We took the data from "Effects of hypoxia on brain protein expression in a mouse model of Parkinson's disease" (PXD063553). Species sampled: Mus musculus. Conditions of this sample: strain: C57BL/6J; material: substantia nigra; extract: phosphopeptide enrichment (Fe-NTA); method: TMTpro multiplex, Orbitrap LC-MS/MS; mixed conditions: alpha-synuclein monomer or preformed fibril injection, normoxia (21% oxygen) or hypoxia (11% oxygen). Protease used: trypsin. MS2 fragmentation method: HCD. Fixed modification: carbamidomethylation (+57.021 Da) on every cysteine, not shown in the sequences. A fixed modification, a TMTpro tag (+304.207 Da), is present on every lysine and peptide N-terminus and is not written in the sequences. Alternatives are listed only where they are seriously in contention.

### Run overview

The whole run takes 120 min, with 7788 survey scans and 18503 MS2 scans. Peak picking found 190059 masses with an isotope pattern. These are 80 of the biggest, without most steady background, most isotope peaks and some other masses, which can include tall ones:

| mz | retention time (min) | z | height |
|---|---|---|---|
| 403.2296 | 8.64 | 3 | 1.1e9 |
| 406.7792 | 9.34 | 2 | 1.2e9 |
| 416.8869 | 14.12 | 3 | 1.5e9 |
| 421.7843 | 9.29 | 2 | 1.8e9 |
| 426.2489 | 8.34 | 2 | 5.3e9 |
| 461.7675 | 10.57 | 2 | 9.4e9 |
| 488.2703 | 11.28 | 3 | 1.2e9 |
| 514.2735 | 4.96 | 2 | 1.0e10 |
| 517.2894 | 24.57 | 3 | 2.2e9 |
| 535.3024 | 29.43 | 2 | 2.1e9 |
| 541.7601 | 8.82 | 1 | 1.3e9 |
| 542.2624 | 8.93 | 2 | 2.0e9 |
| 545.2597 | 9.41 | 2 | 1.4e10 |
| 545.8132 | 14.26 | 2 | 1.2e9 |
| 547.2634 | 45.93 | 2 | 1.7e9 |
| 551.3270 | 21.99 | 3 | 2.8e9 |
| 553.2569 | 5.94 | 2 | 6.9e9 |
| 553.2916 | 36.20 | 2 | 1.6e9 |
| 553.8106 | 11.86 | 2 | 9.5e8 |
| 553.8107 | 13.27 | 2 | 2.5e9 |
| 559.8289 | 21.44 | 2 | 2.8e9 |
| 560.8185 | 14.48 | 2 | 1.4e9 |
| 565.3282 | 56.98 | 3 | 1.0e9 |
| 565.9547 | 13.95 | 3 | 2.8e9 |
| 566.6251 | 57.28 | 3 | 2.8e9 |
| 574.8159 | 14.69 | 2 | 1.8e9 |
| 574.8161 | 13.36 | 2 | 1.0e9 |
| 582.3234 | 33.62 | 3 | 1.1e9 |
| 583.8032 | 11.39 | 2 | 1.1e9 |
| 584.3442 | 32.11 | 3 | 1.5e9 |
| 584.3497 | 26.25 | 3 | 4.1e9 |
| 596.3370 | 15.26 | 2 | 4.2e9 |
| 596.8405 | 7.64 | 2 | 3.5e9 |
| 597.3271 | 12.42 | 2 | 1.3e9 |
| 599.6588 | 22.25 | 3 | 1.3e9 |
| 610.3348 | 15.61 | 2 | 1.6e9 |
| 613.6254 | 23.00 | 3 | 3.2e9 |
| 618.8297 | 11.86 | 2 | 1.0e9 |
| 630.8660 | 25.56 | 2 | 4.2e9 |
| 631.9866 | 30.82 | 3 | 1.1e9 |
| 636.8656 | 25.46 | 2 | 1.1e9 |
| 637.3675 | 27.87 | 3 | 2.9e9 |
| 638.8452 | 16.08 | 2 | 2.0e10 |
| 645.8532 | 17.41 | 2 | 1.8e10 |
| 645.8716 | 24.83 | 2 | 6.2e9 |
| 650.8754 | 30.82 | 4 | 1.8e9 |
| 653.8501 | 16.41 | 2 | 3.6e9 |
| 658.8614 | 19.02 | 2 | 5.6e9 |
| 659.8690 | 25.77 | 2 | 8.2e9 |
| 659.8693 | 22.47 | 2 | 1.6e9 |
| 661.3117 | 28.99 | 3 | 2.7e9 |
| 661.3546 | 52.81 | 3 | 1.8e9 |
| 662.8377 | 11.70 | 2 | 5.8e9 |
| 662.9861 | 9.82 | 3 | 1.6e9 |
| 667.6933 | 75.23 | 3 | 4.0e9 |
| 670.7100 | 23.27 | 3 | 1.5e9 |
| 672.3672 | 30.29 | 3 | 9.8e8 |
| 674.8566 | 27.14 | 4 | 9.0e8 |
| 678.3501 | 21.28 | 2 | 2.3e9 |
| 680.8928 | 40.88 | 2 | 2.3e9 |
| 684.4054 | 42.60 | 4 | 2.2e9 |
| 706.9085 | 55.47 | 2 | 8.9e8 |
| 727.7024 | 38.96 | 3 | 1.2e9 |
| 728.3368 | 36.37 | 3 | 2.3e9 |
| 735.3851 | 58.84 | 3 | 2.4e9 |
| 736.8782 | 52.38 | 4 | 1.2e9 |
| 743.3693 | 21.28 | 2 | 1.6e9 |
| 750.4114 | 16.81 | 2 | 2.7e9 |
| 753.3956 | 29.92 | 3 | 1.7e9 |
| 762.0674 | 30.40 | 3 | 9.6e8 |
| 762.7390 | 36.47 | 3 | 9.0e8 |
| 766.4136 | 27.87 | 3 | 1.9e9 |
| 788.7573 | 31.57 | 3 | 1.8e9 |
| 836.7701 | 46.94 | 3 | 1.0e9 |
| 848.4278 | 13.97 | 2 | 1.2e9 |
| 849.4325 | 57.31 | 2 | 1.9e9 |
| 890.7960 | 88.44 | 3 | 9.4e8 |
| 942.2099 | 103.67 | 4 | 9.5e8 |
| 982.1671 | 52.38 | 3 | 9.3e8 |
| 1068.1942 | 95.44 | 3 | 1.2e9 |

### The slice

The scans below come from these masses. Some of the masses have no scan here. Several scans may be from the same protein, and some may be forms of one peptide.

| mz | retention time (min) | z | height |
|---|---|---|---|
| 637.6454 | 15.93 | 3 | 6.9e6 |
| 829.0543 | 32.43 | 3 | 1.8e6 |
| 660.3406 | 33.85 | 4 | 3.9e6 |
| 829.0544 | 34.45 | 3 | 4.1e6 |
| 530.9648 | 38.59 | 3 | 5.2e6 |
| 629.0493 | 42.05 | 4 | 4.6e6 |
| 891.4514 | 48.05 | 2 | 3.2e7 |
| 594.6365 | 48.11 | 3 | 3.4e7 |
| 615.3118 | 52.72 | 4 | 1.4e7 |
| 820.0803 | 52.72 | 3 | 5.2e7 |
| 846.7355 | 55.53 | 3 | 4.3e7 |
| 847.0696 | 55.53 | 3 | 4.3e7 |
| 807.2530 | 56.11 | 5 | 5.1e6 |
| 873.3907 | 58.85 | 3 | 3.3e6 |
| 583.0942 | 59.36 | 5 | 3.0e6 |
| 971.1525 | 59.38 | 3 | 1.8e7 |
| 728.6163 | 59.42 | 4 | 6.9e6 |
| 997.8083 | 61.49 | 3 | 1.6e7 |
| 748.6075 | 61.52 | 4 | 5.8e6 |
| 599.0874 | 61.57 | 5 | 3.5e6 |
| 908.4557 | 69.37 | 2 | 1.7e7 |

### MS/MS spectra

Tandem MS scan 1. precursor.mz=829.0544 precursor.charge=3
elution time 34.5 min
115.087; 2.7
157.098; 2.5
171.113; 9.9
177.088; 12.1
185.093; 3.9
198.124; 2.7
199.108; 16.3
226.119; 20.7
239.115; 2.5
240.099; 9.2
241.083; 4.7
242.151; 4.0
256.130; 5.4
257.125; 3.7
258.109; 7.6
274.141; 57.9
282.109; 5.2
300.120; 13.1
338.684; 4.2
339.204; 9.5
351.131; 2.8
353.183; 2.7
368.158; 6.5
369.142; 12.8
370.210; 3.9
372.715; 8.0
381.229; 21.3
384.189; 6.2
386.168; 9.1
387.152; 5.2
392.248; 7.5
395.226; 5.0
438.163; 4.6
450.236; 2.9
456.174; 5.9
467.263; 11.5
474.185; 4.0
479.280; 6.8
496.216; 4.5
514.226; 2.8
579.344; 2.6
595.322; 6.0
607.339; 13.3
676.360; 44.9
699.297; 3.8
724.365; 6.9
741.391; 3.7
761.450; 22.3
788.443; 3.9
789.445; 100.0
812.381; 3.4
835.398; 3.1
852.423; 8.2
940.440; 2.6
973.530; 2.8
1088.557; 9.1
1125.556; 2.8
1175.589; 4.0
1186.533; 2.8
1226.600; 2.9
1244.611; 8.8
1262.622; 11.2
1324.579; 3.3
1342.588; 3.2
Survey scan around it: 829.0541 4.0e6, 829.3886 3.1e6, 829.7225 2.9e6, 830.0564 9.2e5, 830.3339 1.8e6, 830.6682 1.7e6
Fragment matches: 177.088 -> y(2) +TG, 274.141 -> y(3) +P, 1125.556 -> y(10), 392.248 -> b(1) +S, 479.280 -> b(2) +S, 607.339 -> b(3) +Q, 1186.533 -> b(8), 256.130 -> y(3)-H2O, 384.189 -> y(4)-H2O, 676.360 -> b(4)-H3PO4, 789.445 -> b(5)-H3PO4, 973.530 -> b(7)-H3PO4, 1088.557 -> b(8)-H3PO4, 1175.589 -> b(9)-H3PO4, 1262.622 -> b(10)-H3PO4, 1342.588 -> b(10)-H2O, 579.344 -> a(3), 157.098 -> internal-PS-CO, 171.113 -> internal-PT-CO, 185.093 -> internal-PS, 198.124 -> internal-PQ-CO, 199.108 -> internal-PT, 226.119 -> internal-PQ, 240.099 -> internal-QE-H2O, 242.151 -> internal-QL, 257.125 -> internal-QQ, 258.109 -> internal-QE, 282.109 -> internal-PSD-H2O, 300.120 -> internal-PSD, 339.204 -> internal-PQL, 368.158 -> internal-QQE-H2O, 370.210 -> internal-QLQ, 386.168 -> internal-QQE, 387.152 -> internal-PSDS, 467.263 -> internal-PQLQ, 474.185 -> internal-PSDSS, 514.226 -> internal-QQEQ, 595.322 -> internal-PQLQQ, 724.365 -> internal-PQLQQE
Candidate: SSQS[+79.9663]LPSDSSPQLQQEQPTG
How sure: 99%

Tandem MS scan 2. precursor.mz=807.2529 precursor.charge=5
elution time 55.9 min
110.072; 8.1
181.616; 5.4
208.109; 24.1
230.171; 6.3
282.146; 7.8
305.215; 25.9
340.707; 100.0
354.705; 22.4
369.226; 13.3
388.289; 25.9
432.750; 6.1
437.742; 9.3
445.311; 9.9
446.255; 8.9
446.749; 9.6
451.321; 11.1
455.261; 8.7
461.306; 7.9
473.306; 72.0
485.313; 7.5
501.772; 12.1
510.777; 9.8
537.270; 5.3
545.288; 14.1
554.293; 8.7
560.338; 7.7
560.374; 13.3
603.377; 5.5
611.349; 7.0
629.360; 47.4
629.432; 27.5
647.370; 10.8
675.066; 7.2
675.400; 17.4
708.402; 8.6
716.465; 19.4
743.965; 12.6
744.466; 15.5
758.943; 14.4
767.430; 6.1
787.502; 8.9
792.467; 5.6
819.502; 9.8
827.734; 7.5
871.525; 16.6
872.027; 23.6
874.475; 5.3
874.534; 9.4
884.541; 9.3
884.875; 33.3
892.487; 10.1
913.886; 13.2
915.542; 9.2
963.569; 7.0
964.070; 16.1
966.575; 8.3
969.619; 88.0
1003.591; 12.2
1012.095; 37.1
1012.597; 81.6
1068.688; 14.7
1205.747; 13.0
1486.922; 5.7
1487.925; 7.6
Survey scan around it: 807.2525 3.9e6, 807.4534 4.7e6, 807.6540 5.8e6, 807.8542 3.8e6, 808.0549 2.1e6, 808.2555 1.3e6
Fragment matches: 369.226 -> y(3) +PPR, 969.619 -> y(6) +PAK, 485.313 -> y(6)(2+), 1068.688 -> y(7) +V, 1205.747 -> y(8) +H, 603.377 -> y(8)(2+), 1486.922 -> y(11) +PAL, 743.965 -> y(11)(2+), 871.525 -> y(14)(2+) +PGT, 963.569 -> y(16)(2+) +PS, 1012.095 -> y(17)(2+) +P, 675.066 -> y(17)(3+), 884.541 -> y(20)(3+) +PVK, 473.306 -> b(2) +PA, 560.338 -> b(3) +S, 647.370 -> b(4) +S, 1003.591 -> y(17)-NH3(2+), 629.360 -> b(4)-H2O, 445.311 -> a(2), 282.146 -> internal-SPP, 537.270 -> internal-PPSPGT, 629.432 -> internal-PVK, 110.072 -> imm H, 305.215 -> cleaved tag, 744.466 -> y(11)(2+)+i, 872.027 -> y(14)(2+)+i, 1012.597 -> y(17)(2+)+i, 1487.925 -> y(11)+i
Candidate: PASSPPSQSAS[+79.9663]PVKPPSPGTPALHVPAKPPR
How sure: 30%
Alternative assignments: PASS[+79.9663]PPSQSASPVKPPSPGTPALHVPAKPPR 25%; PASSPPS[+79.9663]QSASPVKPPSPGTPALHVPAKPPR 20%; PASSPPSQS[+79.9663]ASPVKPPSPGTPALHVPAKPPR 10%
The peaks do not settle the modification site.

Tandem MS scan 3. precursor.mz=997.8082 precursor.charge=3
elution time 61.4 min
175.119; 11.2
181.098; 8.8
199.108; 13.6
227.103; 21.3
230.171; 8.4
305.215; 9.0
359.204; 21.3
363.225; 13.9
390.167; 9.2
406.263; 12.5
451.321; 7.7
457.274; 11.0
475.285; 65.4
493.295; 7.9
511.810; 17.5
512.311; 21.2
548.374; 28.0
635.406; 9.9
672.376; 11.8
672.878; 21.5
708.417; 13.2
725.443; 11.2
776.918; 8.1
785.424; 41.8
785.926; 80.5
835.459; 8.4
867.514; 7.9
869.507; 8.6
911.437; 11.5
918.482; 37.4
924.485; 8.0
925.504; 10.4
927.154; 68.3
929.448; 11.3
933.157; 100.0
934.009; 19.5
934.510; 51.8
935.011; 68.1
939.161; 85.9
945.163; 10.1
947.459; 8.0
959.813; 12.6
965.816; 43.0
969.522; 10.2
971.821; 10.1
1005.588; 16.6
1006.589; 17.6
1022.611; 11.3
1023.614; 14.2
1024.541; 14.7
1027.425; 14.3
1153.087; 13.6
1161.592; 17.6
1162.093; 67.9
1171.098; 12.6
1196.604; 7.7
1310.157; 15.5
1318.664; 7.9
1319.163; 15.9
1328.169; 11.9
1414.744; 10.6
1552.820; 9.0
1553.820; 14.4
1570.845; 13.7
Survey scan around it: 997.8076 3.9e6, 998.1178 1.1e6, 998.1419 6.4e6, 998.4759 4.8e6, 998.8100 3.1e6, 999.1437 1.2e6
Fragment matches: 175.119 -> y(1) +R, 359.204 -> y(3) +PS, 725.443 -> y(6) +PIR, 363.225 -> y(6)(2+), 1022.611 -> y(9) +PSL, 511.810 -> y(9)(2+), 672.376 -> y(12)(2+) +YSA, 785.424 -> y(14)(2+) +PE, 934.009 -> y(17)(2+) +PTV, 406.263 -> b(1) +T, 708.417 -> y(6)-NH3, 1005.588 -> y(9)-NH3, 1552.820 -> y(14)-NH3, 776.918 -> y(14)-NH3(2+), 925.504 -> y(17)-NH3(2+), 475.285 -> b(2)-H3PO4, 1027.425 -> b(6)-H3PO4, 390.167 -> internal-PEY, 305.215 -> cleaved tag, 512.311 -> y(9)(2+)+i, 1006.589 -> y(9)-NH3+i, 1023.614 -> y(9)+i, 1553.820 -> y(14)-NH3+i
Candidate: TS[+79.9663]PCQS[+79.9663]PTVPEYSAPSLPIRPSR
How sure: 85%

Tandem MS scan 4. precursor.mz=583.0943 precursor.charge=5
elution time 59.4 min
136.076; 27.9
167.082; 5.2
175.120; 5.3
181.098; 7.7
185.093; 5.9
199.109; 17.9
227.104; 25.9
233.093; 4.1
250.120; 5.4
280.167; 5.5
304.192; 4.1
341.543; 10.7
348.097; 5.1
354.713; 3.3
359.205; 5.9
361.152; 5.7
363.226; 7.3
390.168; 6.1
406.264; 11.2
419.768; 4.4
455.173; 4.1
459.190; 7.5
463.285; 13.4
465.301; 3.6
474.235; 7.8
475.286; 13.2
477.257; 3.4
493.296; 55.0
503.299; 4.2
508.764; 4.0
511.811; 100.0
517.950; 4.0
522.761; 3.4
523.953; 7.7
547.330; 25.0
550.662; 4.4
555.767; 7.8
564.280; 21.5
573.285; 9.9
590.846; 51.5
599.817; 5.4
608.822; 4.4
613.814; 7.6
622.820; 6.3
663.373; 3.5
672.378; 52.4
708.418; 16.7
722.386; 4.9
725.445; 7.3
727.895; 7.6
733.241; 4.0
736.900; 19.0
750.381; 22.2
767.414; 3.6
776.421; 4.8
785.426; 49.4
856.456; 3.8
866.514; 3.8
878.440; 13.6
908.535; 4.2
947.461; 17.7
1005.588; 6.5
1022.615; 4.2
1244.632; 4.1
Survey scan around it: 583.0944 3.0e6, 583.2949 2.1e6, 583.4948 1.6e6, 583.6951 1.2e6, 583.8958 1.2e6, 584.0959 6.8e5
Relative to scan 3, the neutral mass is about 79.97 Da lighter. Shared peaks include scan 3's y(1), y(3), y(6), y(6)(2+), y(9), y(9)(2+), y(12)(2+) and y(14)(2+).
Fragment matches: 175.120 -> y(1) +R, 359.205 -> y(3) +PS, 725.445 -> y(6) +PIR, 363.226 -> y(6)(2+), 419.768 -> y(7)(2+) +L, 463.285 -> y(8)(2+) +S, 1022.615 -> y(9) +P, 511.811 -> y(9)(2+), 341.543 -> y(9)(3+), 547.330 -> y(10)(2+) +A, 590.846 -> y(11)(2+) +S, 672.378 -> y(12)(2+) +Y, 736.900 -> y(13)(2+) +E, 785.426 -> y(14)(2+) +P, 523.953 -> y(14)(3+), 406.264 -> b(1) +T, 493.296 -> b(2) +S, 750.381 -> b(4) +PC, 878.440 -> b(5) +Q, 708.418 -> y(6)-NH3, 354.713 -> y(6)-NH3(2+), 908.535 -> y(8)-NH3, 1005.588 -> y(9)-NH3, 503.299 -> y(9)-NH3(2+), 663.373 -> y(12)-H2O(2+), 727.895 -> y(13)-H2O(2+), 776.421 -> y(14)-H2O(2+), 475.286 -> b(2)-H2O, 947.461 -> b(6)-H3PO4, 1244.632 -> b(9)-H3PO4, 465.301 -> a(2), 722.386 -> a(4), 167.082 -> internal-SP-H2O, 181.098 -> internal-PT-H2O, 185.093 -> internal-SP, 199.109 -> internal-PT, 227.104 -> internal-PE, 390.168 -> internal-PEY, 136.076 -> imm Y
Candidate: TSPCQS[+79.9663]PTVPEYSAPSLPIRPSR
How sure: 99%

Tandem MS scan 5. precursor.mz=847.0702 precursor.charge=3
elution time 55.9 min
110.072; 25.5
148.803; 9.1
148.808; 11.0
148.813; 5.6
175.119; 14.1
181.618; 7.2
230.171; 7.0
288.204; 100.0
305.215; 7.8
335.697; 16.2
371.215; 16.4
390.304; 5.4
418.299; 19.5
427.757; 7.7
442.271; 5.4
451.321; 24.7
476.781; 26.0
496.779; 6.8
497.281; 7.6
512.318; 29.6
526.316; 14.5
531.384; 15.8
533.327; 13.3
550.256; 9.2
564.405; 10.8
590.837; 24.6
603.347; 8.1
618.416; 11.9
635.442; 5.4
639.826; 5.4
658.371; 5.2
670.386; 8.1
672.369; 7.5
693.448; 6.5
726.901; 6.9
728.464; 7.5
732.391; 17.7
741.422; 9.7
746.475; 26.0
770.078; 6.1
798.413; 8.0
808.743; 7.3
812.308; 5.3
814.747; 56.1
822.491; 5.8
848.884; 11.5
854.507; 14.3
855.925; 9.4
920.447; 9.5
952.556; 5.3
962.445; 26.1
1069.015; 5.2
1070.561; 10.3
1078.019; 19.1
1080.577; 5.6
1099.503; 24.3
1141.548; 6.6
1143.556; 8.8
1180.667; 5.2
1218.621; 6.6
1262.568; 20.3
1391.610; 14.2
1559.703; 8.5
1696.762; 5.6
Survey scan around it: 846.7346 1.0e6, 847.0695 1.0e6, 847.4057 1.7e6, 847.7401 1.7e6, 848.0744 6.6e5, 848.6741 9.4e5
Fragment matches: 451.321 -> y(1) +K, 564.405 -> y(2) +I, 693.448 -> y(3) +E, 822.491 -> y(4) +E, 418.299 -> b(1) +L, 533.327 -> b(2) +D, 670.386 -> b(3) +H, 335.697 -> b(3)(2+), 741.422 -> b(4) +A, 371.215 -> b(4)(2+), 854.507 -> b(5) +L, 427.757 -> b(5)(2+), 390.304 -> a(1), 110.072 -> imm H, 305.215 -> cleaved tag
Candidate: LDHALSS[+79.9663]PSS[+79.9663]PCEEIK isolated at M+1
How sure: 45%
Alternative assignments: LDHALSS[+79.9663]PS[+79.9663]SPCEEIK isolated at M+1 15%; LDHALSSPS[+79.9663]S[+79.9663]PCEEIK isolated at M+1 10%; LDHALS[+79.9663]S[+79.9663]PSSPCEEIK isolated at M+1 10%
The peaks do not settle the modification site.

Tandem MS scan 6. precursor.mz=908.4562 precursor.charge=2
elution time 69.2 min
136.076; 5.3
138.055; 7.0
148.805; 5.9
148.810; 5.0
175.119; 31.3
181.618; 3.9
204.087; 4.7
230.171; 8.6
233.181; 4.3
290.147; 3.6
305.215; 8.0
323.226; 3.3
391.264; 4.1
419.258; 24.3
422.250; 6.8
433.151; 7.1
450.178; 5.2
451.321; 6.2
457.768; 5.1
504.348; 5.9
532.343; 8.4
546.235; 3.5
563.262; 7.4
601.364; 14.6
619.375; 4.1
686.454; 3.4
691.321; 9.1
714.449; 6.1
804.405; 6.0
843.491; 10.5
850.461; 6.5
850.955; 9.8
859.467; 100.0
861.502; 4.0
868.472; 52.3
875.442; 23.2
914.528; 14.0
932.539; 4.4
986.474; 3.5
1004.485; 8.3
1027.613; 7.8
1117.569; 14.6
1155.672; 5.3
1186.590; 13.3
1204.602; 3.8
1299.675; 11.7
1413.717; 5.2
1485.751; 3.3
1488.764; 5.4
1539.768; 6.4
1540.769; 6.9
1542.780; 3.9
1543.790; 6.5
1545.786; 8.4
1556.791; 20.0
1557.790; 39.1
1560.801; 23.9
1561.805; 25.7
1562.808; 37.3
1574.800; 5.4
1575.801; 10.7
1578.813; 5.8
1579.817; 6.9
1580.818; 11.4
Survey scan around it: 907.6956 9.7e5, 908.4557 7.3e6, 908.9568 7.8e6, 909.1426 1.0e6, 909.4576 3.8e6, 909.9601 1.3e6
Fragment matches: 175.119 -> y(1) +R, 290.147 -> y(2) +D, 450.178 -> y(3) +C, 563.262 -> y(4) +L, 691.321 -> y(5) +Q, 804.405 -> y(6) +I, 875.442 -> y(7) +A, 1004.485 -> y(8) +E, 1117.569 -> y(9) +L, 419.258 -> b(1) +N, 532.343 -> b(2) +L, 433.151 -> y(3)-NH3, 546.235 -> y(4)-NH3, 986.474 -> y(8)-H2O, 1186.590 -> y(10)-H3PO4, 1299.675 -> y(11)-H3PO4, 601.364 -> b(3)-H3PO4, 714.449 -> b(4)-H3PO4, 843.491 -> b(5)-H3PO4, 914.528 -> b(6)-H3PO4, 1027.613 -> b(7)-H3PO4, 1155.672 -> b(8)-H3PO4, 391.264 -> a(1), 504.348 -> a(2), 859.467 -> precursor-H3PO4(2+), 305.215 -> cleaved tag
Candidate: NLS[+79.9663]LEAIQLCDR
How sure: 99%

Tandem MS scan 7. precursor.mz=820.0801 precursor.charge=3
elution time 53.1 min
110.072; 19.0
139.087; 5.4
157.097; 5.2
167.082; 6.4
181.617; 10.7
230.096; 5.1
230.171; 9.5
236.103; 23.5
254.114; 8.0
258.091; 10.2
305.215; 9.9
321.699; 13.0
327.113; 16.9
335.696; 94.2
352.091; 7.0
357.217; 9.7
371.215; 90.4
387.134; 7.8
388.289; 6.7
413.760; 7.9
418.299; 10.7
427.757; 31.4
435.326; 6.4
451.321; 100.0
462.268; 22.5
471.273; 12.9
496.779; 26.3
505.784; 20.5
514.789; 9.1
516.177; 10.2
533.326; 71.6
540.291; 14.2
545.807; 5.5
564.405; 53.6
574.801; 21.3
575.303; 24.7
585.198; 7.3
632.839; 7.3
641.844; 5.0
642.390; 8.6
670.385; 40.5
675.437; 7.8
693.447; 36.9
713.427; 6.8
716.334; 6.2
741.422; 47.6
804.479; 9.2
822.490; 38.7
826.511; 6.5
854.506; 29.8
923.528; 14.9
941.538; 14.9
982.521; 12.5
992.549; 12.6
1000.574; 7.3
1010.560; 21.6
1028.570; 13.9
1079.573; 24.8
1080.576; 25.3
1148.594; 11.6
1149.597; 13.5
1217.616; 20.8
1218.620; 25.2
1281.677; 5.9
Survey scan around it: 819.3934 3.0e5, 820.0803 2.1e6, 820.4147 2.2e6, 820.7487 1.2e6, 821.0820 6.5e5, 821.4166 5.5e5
Fragment matches: 451.321 -> y(1) +K, 564.405 -> y(2) +I, 693.447 -> y(3) +E, 822.490 -> y(4) +E, 982.521 -> y(5) +C, 1079.573 -> y(6) +P, 540.291 -> y(6)(2+), 418.299 -> b(1) +L, 533.326 -> b(2) +D, 670.385 -> b(3) +H, 335.696 -> b(3)(2+), 741.422 -> b(4) +A, 371.215 -> b(4)(2+), 854.506 -> b(5) +L, 427.757 -> b(5)(2+), 941.538 -> b(6) +S, 471.273 -> b(6)(2+), 1028.570 -> b(7) +S, 514.789 -> b(7)(2+), 675.437 -> y(3)-H2O, 804.479 -> y(4)-H2O, 1148.594 -> y(7)-H3PO4, 574.801 -> y(7)-H3PO4(2+), 923.528 -> b(6)-H2O, 462.268 -> b(6)-H2O(2+), 1010.560 -> b(7)-H2O, 505.784 -> b(7)-H2O(2+), 1281.677 -> b(10)-H3PO4, 642.390 -> a(3), 713.427 -> a(4), 826.511 -> a(5), 1000.574 -> a(7), 230.096 -> internal-PC-CO, 258.091 -> internal-PC, 352.091 -> internal-PSS[+79.9663], 387.134 -> internal-PCE, 516.177 -> internal-PCEE, 110.072 -> imm H, 305.215 -> cleaved tag, 575.303 -> y(7)-H3PO4(2+)+i, 1080.576 -> y(6)+i, 1149.597 -> y(7)-H3PO4+i
Candidate: LDHALSSPSS[+79.9663]PCEEIK
How sure: 95%

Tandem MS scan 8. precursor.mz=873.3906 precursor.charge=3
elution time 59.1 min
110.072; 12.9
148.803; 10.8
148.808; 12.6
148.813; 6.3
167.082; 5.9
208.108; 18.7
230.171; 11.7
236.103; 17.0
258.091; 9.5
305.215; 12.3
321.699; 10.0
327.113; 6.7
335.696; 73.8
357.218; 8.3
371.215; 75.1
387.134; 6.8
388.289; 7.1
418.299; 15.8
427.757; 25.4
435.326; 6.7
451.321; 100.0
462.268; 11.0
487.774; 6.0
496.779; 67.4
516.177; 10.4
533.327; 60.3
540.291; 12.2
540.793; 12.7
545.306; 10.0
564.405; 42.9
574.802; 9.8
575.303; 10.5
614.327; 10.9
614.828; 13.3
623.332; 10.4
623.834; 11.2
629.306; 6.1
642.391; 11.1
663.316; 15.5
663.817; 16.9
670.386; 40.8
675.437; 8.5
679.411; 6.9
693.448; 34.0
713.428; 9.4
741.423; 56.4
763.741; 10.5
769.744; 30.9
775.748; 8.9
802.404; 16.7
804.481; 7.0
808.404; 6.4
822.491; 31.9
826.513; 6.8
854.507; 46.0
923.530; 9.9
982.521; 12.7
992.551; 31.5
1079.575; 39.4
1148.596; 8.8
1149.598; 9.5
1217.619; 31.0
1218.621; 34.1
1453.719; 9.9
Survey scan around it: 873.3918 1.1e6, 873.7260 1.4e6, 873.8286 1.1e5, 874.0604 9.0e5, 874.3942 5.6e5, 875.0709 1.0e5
Against scan 7, the neutral mass is about 159.93 Da heavier. Shared peaks include scan 7's b(5)(2+), y(1), y(2), y(3), y(4), y(5), y(6) and y(6)(2+).
Fragment matches: 451.321 -> y(1) +K, 564.405 -> y(2) +I, 693.448 -> y(3) +E, 822.491 -> y(4) +E, 982.521 -> y(5) +C, 1079.575 -> y(6) +P, 540.291 -> y(6)(2+), 418.299 -> b(1) +L, 533.327 -> b(2) +D, 670.386 -> b(3) +H, 335.696 -> b(3)(2+), 741.423 -> b(4) +A, 371.215 -> b(4)(2+), 854.507 -> b(5) +L, 427.757 -> b(5)(2+), 675.437 -> y(3)-H2O, 804.481 -> y(4)-H2O, 1148.596 -> y(7)-H3PO4, 574.802 -> y(7)-H3PO4(2+), 923.530 -> b(6)-H3PO4, 462.268 -> b(6)-H3PO4(2+), 642.391 -> a(3), 713.428 -> a(4), 826.513 -> a(5), 258.091 -> internal-PC, 387.134 -> internal-PCE, 516.177 -> internal-PCEE, 110.072 -> imm H, 305.215 -> cleaved tag, 540.793 -> y(6)(2+)+i, 575.303 -> y(7)-H3PO4(2+)+i, 1149.598 -> y(7)-H3PO4+i
Candidate: LDHALS[+79.9663]S[+79.9663]PSS[+79.9663]PCEEIK
How sure: 70%
Alternative assignments: LDHALS[+79.9663]SPS[+79.9663]S[+79.9663]PCEEIK 15%; LDHALSS[+79.9663]PS[+79.9663]S[+79.9663]PCEEIK 10%
The peaks do not settle the modification site.

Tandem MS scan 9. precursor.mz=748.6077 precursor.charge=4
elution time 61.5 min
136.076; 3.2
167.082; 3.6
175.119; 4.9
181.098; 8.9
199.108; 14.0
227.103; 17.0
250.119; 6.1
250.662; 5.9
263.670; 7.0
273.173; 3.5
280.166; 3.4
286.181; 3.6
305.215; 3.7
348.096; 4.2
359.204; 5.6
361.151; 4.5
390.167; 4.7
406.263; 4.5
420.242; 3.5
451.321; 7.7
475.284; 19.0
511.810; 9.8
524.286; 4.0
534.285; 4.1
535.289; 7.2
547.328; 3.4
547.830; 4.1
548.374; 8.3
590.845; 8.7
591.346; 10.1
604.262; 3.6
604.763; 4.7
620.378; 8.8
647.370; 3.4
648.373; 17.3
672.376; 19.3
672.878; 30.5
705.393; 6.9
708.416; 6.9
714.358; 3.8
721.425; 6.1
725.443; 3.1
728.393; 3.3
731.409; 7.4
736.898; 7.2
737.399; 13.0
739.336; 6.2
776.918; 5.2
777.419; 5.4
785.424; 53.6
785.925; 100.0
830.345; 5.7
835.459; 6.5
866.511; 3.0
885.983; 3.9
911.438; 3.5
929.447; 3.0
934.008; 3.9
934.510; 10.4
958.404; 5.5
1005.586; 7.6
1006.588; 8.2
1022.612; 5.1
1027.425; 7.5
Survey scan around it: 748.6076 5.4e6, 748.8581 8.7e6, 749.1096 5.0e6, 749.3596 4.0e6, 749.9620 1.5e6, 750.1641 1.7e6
The same neutral mass as scan 3, in a different charge state and at about the same time. The peaks in common include scan 3's y(1), y(3), y(6), y(9), y(9)(2+), y(12)(2+), y(14)(2+) and y(17)(2+).
Fragment matches: 175.119 -> y(1) +R, 359.204 -> y(3) +PS, 725.443 -> y(6) +PIR, 1022.612 -> y(9) +PSL, 511.810 -> y(9)(2+), 547.328 -> y(10)(2+) +A, 590.845 -> y(11)(2+) +S, 672.376 -> y(12)(2+) +Y, 736.898 -> y(13)(2+) +E, 785.424 -> y(14)(2+) +P, 934.008 -> y(17)(2+) +PTV, 406.263 -> b(1) +T, 830.345 -> b(4) +S[+79.9663]PC, 958.404 -> b(5) +Q, 708.416 -> y(6)-NH3, 1005.586 -> y(9)-NH3, 776.918 -> y(14)-NH3(2+), 475.284 -> b(2)-H3PO4, 1027.425 -> b(6)-H3PO4, 390.167 -> internal-PEY, 136.076 -> imm Y, 305.215 -> cleaved tag, 547.830 -> y(10)(2+)+i, 591.346 -> y(11)(2+)+i, 672.878 -> y(12)(2+)+i, 777.419 -> y(14)-NH3(2+)+i, 785.925 -> y(14)(2+)+i, 1006.588 -> y(9)-NH3+i
Candidate: TS[+79.9663]PCQS[+79.9663]PTVPEYSAPSLPIRPSR
How sure: 98%

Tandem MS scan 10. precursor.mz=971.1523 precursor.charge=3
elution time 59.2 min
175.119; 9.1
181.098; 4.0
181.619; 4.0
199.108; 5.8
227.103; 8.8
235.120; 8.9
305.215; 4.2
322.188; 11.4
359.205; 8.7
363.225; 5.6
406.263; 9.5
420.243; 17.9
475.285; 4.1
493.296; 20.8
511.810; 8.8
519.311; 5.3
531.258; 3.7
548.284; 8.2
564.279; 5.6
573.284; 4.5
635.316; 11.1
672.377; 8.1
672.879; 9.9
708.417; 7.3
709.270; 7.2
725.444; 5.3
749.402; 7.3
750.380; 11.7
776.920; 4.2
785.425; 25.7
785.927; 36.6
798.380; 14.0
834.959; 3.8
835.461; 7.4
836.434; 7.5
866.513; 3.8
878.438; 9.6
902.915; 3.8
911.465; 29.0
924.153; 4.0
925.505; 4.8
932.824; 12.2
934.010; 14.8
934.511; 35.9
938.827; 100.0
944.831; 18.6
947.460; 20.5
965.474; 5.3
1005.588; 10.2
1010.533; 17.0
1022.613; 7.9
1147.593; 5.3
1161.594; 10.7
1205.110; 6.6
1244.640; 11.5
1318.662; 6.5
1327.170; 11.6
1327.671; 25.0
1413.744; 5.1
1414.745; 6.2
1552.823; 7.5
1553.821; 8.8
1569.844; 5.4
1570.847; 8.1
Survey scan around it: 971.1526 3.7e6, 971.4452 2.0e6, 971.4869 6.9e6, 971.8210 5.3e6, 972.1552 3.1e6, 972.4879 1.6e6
The same neutral mass as scan 4, at another charge and at about the same time. Shared peaks include scan 4's y(1), y(3), y(6), y(6)(2+), y(9), y(9)(2+), y(12)(2+) and y(14)(2+).
Fragment matches: 175.119 -> y(1) +R, 359.205 -> y(3) +PS, 725.444 -> y(6) +PIR, 363.225 -> y(6)(2+), 1022.613 -> y(9) +PSL, 511.810 -> y(9)(2+), 672.377 -> y(12)(2+) +YSA, 1569.844 -> y(14) +PE, 785.425 -> y(14)(2+), 834.959 -> y(15)(2+) +V, 934.010 -> y(17)(2+) +PT, 406.263 -> b(1) +T, 493.296 -> b(2) +S, 750.380 -> b(4) +PC, 878.438 -> b(5) +Q, 708.417 -> y(6)-NH3, 1005.588 -> y(9)-NH3, 1552.823 -> y(14)-NH3, 925.505 -> y(17)-NH3(2+), 475.285 -> b(2)-H2O, 947.460 -> b(6)-H3PO4, 1244.640 -> b(9)-H3PO4, 965.474 -> precursor-NH3(3+), 305.215 -> cleaved tag, 672.879 -> y(12)(2+)+i, 785.927 -> y(14)(2+)+i, 835.461 -> y(15)(2+)+i, 1553.821 -> y(14)-NH3+i, 1570.847 -> y(14)+i
Candidate: TSPCQS[+79.9663]PTVPEYSAPSLPIRPSR
How sure: 95%

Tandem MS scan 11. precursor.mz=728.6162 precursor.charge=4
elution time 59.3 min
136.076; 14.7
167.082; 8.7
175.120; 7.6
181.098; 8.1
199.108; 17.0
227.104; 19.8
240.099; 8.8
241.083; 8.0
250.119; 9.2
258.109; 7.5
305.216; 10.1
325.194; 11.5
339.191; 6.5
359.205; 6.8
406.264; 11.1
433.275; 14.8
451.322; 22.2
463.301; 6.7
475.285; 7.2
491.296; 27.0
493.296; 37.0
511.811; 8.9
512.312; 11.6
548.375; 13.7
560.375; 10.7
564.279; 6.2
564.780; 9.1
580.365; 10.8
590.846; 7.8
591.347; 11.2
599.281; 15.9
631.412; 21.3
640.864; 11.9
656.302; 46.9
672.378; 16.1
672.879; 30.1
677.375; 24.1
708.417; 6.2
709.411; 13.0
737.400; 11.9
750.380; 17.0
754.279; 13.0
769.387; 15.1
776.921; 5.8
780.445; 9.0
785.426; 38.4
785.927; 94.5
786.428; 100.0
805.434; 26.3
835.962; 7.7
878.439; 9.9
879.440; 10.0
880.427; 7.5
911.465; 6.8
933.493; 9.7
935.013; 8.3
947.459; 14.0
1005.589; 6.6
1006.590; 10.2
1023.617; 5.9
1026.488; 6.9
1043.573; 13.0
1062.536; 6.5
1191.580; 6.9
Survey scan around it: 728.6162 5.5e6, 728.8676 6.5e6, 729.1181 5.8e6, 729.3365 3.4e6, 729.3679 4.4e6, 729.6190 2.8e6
The same neutral mass as scan 4, in a different charge state and at about the same time. Shared peaks include that scan's b(4), b(5), y(1), y(3), y(9)(2+), y(11)(2+), y(12)(2+) and y(14)(2+).
Fragment matches: 175.120 -> y(1) +R, 359.205 -> y(3) +PS, 511.811 -> y(9)(2+), 590.846 -> y(11)(2+) +SA, 672.378 -> y(12)(2+) +Y, 785.426 -> y(14)(2+) +PE, 406.264 -> b(1) +T, 493.296 -> b(2) +S, 750.380 -> b(4) +PC, 878.439 -> b(5) +Q, 708.417 -> y(6)-NH3, 1005.589 -> y(9)-NH3, 475.285 -> b(2)-H2O, 947.459 -> b(6)-H3PO4, 136.076 -> imm Y, 305.216 -> cleaved tag, 591.347 -> y(11)(2+)+i, 879.440 -> b(5)+i
Candidate: TSPCQS[+79.9663]PTVPEYSAPSLPIRPSR
How sure: 95%

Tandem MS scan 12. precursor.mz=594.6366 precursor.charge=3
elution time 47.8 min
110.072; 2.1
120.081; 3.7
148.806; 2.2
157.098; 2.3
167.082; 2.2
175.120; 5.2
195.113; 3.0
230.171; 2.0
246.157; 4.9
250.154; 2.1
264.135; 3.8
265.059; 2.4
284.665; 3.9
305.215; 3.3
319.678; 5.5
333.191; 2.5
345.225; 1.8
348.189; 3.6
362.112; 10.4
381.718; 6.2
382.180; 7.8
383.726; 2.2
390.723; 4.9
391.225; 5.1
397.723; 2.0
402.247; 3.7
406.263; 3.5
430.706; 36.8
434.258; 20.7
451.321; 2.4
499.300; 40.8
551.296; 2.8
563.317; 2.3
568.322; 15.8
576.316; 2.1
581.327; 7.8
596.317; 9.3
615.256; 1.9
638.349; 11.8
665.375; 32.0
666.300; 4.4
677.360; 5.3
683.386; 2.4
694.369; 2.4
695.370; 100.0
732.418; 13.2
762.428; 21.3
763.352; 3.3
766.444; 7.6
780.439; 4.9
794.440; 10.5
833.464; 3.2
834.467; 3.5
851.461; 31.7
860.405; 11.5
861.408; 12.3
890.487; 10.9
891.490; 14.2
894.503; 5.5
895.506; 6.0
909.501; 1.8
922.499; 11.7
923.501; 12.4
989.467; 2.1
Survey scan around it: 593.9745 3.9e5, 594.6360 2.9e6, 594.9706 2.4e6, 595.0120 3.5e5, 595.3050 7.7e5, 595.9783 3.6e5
Fragment matches: 175.120 -> y(1) +R, 246.157 -> y(2) +A, 345.225 -> y(3) +V, 402.247 -> y(4) +G, 499.300 -> y(5) +P, 250.154 -> y(5)(2+), 666.300 -> y(6) +S[+79.9663], 763.352 -> y(7) +P, 382.180 -> y(7)(2+), 860.405 -> y(8) +P, 430.706 -> y(8)(2+), 434.258 -> b(1) +E, 581.327 -> b(2) +F, 638.349 -> b(3) +G, 695.370 -> b(4) +G, 794.440 -> b(5) +V, 851.461 -> b(6) +G, 922.499 -> b(7) +A, 568.322 -> y(6)-H3PO4, 284.665 -> y(6)-H3PO4(2+), 665.375 -> y(7)-H3PO4, 333.191 -> y(7)-H3PO4(2+), 762.428 -> y(8)-H3PO4, 381.718 -> y(8)-H3PO4(2+), 890.487 -> y(10)-H3PO4, 563.317 -> b(2)-H2O, 677.360 -> b(4)-H2O, 406.263 -> a(1), 766.444 -> a(5), 894.503 -> a(7), 157.098 -> internal-GV, 195.113 -> internal-PP, 265.059 -> internal-PS[+79.9663], 362.112 -> internal-PPS[+79.9663], 615.256 -> internal-PPS[+79.9663]PGV, 120.081 -> imm F, 305.215 -> cleaved tag, 861.408 -> y(8)+i, 895.506 -> a(7)+i, 923.501 -> b(7)+i
Candidate: EFGGVGAPPS[+79.9663]PGVAR
How sure: 99%

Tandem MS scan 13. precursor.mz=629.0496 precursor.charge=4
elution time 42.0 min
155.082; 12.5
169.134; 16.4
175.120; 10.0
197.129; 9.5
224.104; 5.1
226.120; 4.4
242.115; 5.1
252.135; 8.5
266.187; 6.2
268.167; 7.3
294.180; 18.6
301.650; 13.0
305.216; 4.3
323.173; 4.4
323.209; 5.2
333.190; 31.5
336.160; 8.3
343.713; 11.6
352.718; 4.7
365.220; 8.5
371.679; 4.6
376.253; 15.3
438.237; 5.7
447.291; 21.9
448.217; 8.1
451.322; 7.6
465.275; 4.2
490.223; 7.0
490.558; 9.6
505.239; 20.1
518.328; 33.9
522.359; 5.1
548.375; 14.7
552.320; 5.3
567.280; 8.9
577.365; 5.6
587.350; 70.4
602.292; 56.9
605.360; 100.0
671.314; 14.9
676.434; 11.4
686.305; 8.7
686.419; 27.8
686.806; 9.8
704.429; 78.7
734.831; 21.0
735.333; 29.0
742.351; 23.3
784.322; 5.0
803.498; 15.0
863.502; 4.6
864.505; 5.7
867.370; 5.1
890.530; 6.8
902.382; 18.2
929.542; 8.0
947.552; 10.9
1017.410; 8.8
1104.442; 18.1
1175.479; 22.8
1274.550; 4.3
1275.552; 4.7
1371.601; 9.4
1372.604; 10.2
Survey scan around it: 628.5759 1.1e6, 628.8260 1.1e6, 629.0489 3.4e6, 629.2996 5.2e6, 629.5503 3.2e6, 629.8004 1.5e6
Fragment matches: 175.120 -> y(1) +R, 333.190 -> y(3) +SA, 448.217 -> y(4) +D, 505.239 -> y(5) +G, 602.292 -> y(6) +P, 301.650 -> y(6)(2+), 376.253 -> b(1) +A, 447.291 -> b(2) +A, 518.328 -> b(3) +A, 605.360 -> b(4) +S, 704.429 -> b(5) +V, 803.498 -> b(6) +V, 890.530 -> b(7) +S, 947.552 -> b(8) +G, 671.314 -> y(7)-H3PO4, 336.160 -> y(7)-H3PO4(2+), 742.351 -> y(8)-H3PO4, 371.679 -> y(8)-H3PO4(2+), 902.382 -> y(9)-H3PO4, 1017.410 -> y(10)-H3PO4, 1104.442 -> y(11)-H3PO4, 1175.479 -> y(12)-H3PO4, 1274.550 -> y(13)-H3PO4, 1371.601 -> y(14)-H3PO4, 686.305 -> y(14)-H3PO4(2+), 734.831 -> y(15)-H3PO4(2+), 587.350 -> b(4)-H2O, 686.419 -> b(5)-H2O, 929.542 -> b(8)-H2O, 577.365 -> a(4), 676.434 -> a(5), 155.082 -> internal-GP, 169.134 -> internal-PV-CO, 197.129 -> internal-PV, 224.104 -> internal-SGP-H2O, 242.115 -> internal-SGP, 252.135 -> internal-GPP, 268.167 -> internal-PVA, 294.180 -> internal-PPV, 365.220 -> internal-PPVA, 567.280 -> internal-PPVASD, 305.216 -> cleaved tag, 686.806 -> y(14)-H3PO4(2+)+i, 735.333 -> y(15)-H3PO4(2+)+i, 1275.552 -> y(13)-H3PO4+i, 1372.604 -> y(14)-H3PO4+i
Candidate: AAASVVSGPPVASDCAS[+79.9663]PGDSAR
How sure: 99%

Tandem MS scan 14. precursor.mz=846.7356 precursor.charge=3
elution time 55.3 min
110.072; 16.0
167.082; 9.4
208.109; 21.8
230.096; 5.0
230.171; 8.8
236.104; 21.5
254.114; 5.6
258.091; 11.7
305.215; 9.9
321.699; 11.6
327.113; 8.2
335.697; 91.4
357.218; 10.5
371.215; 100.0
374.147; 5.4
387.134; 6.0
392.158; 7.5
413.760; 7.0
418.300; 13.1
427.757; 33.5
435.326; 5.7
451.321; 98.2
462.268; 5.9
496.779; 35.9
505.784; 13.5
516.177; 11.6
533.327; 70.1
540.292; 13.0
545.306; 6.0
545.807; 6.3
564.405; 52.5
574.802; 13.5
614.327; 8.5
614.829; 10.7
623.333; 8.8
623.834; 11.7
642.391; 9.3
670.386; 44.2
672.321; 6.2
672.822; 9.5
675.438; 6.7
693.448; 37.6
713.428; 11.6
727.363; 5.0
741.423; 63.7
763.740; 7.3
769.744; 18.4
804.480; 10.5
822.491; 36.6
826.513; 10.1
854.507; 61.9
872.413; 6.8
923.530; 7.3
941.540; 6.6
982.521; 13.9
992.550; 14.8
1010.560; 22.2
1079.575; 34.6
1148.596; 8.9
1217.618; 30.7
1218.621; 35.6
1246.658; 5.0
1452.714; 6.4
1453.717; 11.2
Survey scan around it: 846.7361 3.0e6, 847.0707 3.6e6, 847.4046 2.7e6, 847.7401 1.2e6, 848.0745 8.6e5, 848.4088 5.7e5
Compared with scan 7, the neutral mass is about 79.97 Da heavier. Shared peaks include scan 7's b(6), y(1), y(2), y(3), y(4), y(5), y(6) and y(6)(2+).
Fragment matches: 451.321 -> y(1) +K, 564.405 -> y(2) +I, 693.448 -> y(3) +E, 822.491 -> y(4) +E, 982.521 -> y(5) +C, 1079.575 -> y(6) +P, 540.292 -> y(6)(2+), 418.300 -> b(1) +L, 533.327 -> b(2) +D, 670.386 -> b(3) +H, 335.697 -> b(3)(2+), 741.423 -> b(4) +A, 371.215 -> b(4)(2+), 854.507 -> b(5) +L, 427.757 -> b(5)(2+), 941.540 -> b(6) +S, 675.438 -> y(3)-H2O, 804.480 -> y(4)-H2O, 1148.596 -> y(7)-H3PO4, 574.802 -> y(7)-H3PO4(2+), 923.530 -> b(6)-H2O, 462.268 -> b(6)-H2O(2+), 1010.560 -> b(7)-H3PO4, 505.784 -> b(7)-H3PO4(2+), 642.391 -> a(3), 713.428 -> a(4), 826.513 -> a(5), 230.096 -> internal-PC-CO, 258.091 -> internal-PC, 387.134 -> internal-PCE, 516.177 -> internal-PCEE, 110.072 -> imm H, 305.215 -> cleaved tag
Candidate: LDHALSS[+79.9663]PSS[+79.9663]PCEEIK
How sure: 90%
Alternative assignments: LDHALS[+79.9663]SPSS[+79.9663]PCEEIK 5%
The peaks do not settle the modification site.

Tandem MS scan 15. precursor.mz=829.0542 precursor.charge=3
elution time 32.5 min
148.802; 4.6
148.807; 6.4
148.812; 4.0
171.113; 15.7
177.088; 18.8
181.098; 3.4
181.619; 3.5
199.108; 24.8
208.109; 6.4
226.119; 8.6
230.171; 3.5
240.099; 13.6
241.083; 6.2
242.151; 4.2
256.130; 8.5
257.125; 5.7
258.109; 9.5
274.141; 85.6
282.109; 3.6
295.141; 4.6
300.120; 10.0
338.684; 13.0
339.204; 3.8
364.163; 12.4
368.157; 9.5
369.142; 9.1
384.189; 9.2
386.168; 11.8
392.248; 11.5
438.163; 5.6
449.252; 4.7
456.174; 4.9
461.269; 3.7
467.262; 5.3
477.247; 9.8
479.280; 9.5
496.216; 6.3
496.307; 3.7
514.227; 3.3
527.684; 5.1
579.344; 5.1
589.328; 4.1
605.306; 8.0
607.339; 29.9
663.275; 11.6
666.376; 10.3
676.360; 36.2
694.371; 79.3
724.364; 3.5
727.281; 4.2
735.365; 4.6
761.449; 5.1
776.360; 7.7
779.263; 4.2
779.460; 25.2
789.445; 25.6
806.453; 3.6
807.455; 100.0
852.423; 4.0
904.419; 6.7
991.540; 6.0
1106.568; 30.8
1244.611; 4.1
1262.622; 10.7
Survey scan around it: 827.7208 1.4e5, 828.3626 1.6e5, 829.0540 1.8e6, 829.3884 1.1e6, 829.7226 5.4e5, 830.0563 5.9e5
Same precursor as scan 1, but 2 min earlier. A modification may sit on another residue here, which would move the fragments between the two sites. Recurring here: that scan's b(1), b(2), b(3), y(2) and y(3).
Fragment matches: 177.088 -> y(2) +TG, 274.141 -> y(3) +P, 392.248 -> b(1) +S, 479.280 -> b(2) +S, 607.339 -> b(3) +Q, 694.371 -> b(4) +S, 807.455 -> b(5) +L, 991.540 -> b(7) +PS, 1106.568 -> b(8) +D, 256.130 -> y(3)-H2O, 384.189 -> y(4)-H2O, 461.269 -> b(2)-H2O, 589.328 -> b(3)-H2O, 676.360 -> b(4)-H2O, 789.445 -> b(5)-H2O, 1262.622 -> b(10)-H3PO4, 579.344 -> a(3), 666.376 -> a(4), 779.460 -> a(5), 171.113 -> internal-PT-CO, 181.098 -> internal-PT-H2O, 199.108 -> internal-PT, 226.119 -> internal-PQ, 240.099 -> internal-QE-H2O, 242.151 -> internal-QL, 257.125 -> internal-QQ, 258.109 -> internal-QE, 282.109 -> internal-PSD-H2O, 300.120 -> internal-PSD, 339.204 -> internal-PQL, 368.157 -> internal-QQE-H2O, 386.168 -> internal-QQE, 467.262 -> internal-PQLQ, 514.227 -> internal-QQEQ, 724.364 -> internal-PQLQQE
Candidate: SSQSLPSDSS[+79.9663]PQLQQEQPTG
How sure: 80%
Alternative assignments: SSQSLPSDS[+79.9663]SPQLQQEQPTG 15%
The peaks do not settle the modification site.

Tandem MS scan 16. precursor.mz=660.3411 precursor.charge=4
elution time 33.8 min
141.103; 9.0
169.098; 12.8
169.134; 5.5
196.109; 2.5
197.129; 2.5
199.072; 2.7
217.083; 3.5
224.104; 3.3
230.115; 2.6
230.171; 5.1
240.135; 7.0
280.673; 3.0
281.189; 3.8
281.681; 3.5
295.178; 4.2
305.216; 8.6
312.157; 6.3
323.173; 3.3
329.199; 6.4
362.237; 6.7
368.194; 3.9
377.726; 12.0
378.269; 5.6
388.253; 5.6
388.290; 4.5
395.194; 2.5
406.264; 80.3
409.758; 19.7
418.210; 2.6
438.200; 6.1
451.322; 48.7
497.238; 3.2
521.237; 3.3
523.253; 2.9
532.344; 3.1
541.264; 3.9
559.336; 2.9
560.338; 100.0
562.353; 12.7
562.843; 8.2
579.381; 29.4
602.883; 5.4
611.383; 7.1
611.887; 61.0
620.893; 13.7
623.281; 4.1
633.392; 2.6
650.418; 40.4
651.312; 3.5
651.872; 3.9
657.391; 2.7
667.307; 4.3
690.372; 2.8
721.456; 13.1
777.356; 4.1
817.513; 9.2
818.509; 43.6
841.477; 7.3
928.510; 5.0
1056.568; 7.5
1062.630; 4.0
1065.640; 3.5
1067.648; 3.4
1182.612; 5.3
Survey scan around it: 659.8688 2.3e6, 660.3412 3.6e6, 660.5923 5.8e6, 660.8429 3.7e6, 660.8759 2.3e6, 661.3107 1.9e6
Fragment matches: 451.322 -> y(1) +K, 579.381 -> y(2) +Q, 650.418 -> y(3) +A, 721.456 -> y(4) +A, 818.509 -> y(5) +P, 409.758 -> y(5)(2+), 406.264 -> b(1) +T, 560.338 -> b(3) +PG, 657.391 -> b(4) +P, 841.477 -> b(6) +PS, 928.510 -> b(7) +S, 1056.568 -> b(8) +Q, 562.353 -> y(2)-NH3, 281.681 -> y(2)-NH3(2+), 633.392 -> y(3)-NH3, 1182.612 -> b(10)-H3PO4, 378.269 -> a(1), 532.344 -> a(3), 141.103 -> internal-PA-CO, 169.098 -> internal-PA, 169.134 -> internal-PV-CO, 197.129 -> internal-PV, 199.072 -> internal-DT-H2O, 217.083 -> internal-DT, 230.115 -> internal-TQ, 240.135 -> internal-PAA, 312.157 -> internal-PVD, 368.194 -> internal-QPAA, 497.238 -> internal-PPSSQ, 523.253 -> internal-PGPPSS, 541.264 -> internal-PVDTQ, 305.216 -> cleaved tag
Candidate: TPGPPSSQGS[+79.9663]PVDTQPAAQK
How sure: 95%

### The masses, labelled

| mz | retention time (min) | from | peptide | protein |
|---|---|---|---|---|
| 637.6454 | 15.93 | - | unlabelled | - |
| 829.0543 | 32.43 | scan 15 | SSQSLPSDSS[+79.9663]PQLQQEQPTG (site uncertain) | Synj1 |
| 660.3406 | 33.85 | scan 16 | TPGPPSSQGS[+79.9663]PVDTQPAAQK | Synj1 |
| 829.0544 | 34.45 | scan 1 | SSQS[+79.9663]LPSDSSPQLQQEQPTG | Synj1 |
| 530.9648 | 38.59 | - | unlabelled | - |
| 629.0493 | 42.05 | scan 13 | AAASVVSGPPVASDCAS[+79.9663]PGDSAR | Caskin1 |
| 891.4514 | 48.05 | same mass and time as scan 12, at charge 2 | EFGGVGAPPS[+79.9663]PGVAR | Synj1 |
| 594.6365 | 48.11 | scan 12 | EFGGVGAPPS[+79.9663]PGVAR | Synj1 |
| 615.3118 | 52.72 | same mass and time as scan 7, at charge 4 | LDHALSSPSS[+79.9663]PCEEIK | Phyhipl |
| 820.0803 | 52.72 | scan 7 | LDHALSSPSS[+79.9663]PCEEIK | Phyhipl |
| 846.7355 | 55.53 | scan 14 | LDHALSS[+79.9663]PSS[+79.9663]PCEEIK (site uncertain) | Phyhipl |
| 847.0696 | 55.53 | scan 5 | LDHALSS[+79.9663]PSS[+79.9663]PCEEIK isolated at M+1 (only a guess) | Phyhipl, if the peptide is right |
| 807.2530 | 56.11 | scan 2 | PASSPPSQSAS[+79.9663]PVKPPSPGTPALHVPAKPPR (site uncertain) | Caskin1 |
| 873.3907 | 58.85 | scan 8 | LDHALS[+79.9663]S[+79.9663]PSS[+79.9663]PCEEIK (site uncertain) | Phyhipl |
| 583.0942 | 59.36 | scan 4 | TSPCQS[+79.9663]PTVPEYSAPSLPIRPSR | Synj1 |
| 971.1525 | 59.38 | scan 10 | TSPCQS[+79.9663]PTVPEYSAPSLPIRPSR | Synj1 |
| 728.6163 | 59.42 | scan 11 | TSPCQS[+79.9663]PTVPEYSAPSLPIRPSR | Synj1 |
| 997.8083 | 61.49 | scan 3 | TS[+79.9663]PCQS[+79.9663]PTVPEYSAPSLPIRPSR | Synj1 |
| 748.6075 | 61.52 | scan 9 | TS[+79.9663]PCQS[+79.9663]PTVPEYSAPSLPIRPSR | Synj1 |
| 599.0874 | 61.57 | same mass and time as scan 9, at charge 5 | TS[+79.9663]PCQS[+79.9663]PTVPEYSAPSLPIRPSR | Synj1 |
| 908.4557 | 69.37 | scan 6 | NLS[+79.9663]LEAIQLCDR | Phyhipl |

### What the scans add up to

- Scans 1, 3, 4, 9, 10, 11, 12, 15 and 16: 4 peptides of Synaptojanin-1 (Synj1, Q8CHC4). These scans cover residues 1048-1070, 1075-1094, 1138-1152 and 1290-1309 of its 1574 residues.
- Scans 2 and 13: 2 peptides of Caskin-1 (Caskin1, Q6P9K8). These scans cover residues 1316-1369 of its 1431 residues.
- Scans 6, 7, 8 and 14: 2 peptides of Phytanoyl-CoA hydroxylase-interacting protein-like (Phyhipl, Q8BGT8). These scans cover residues 6-33 of its 375 residues. Scan 5 may belong here too.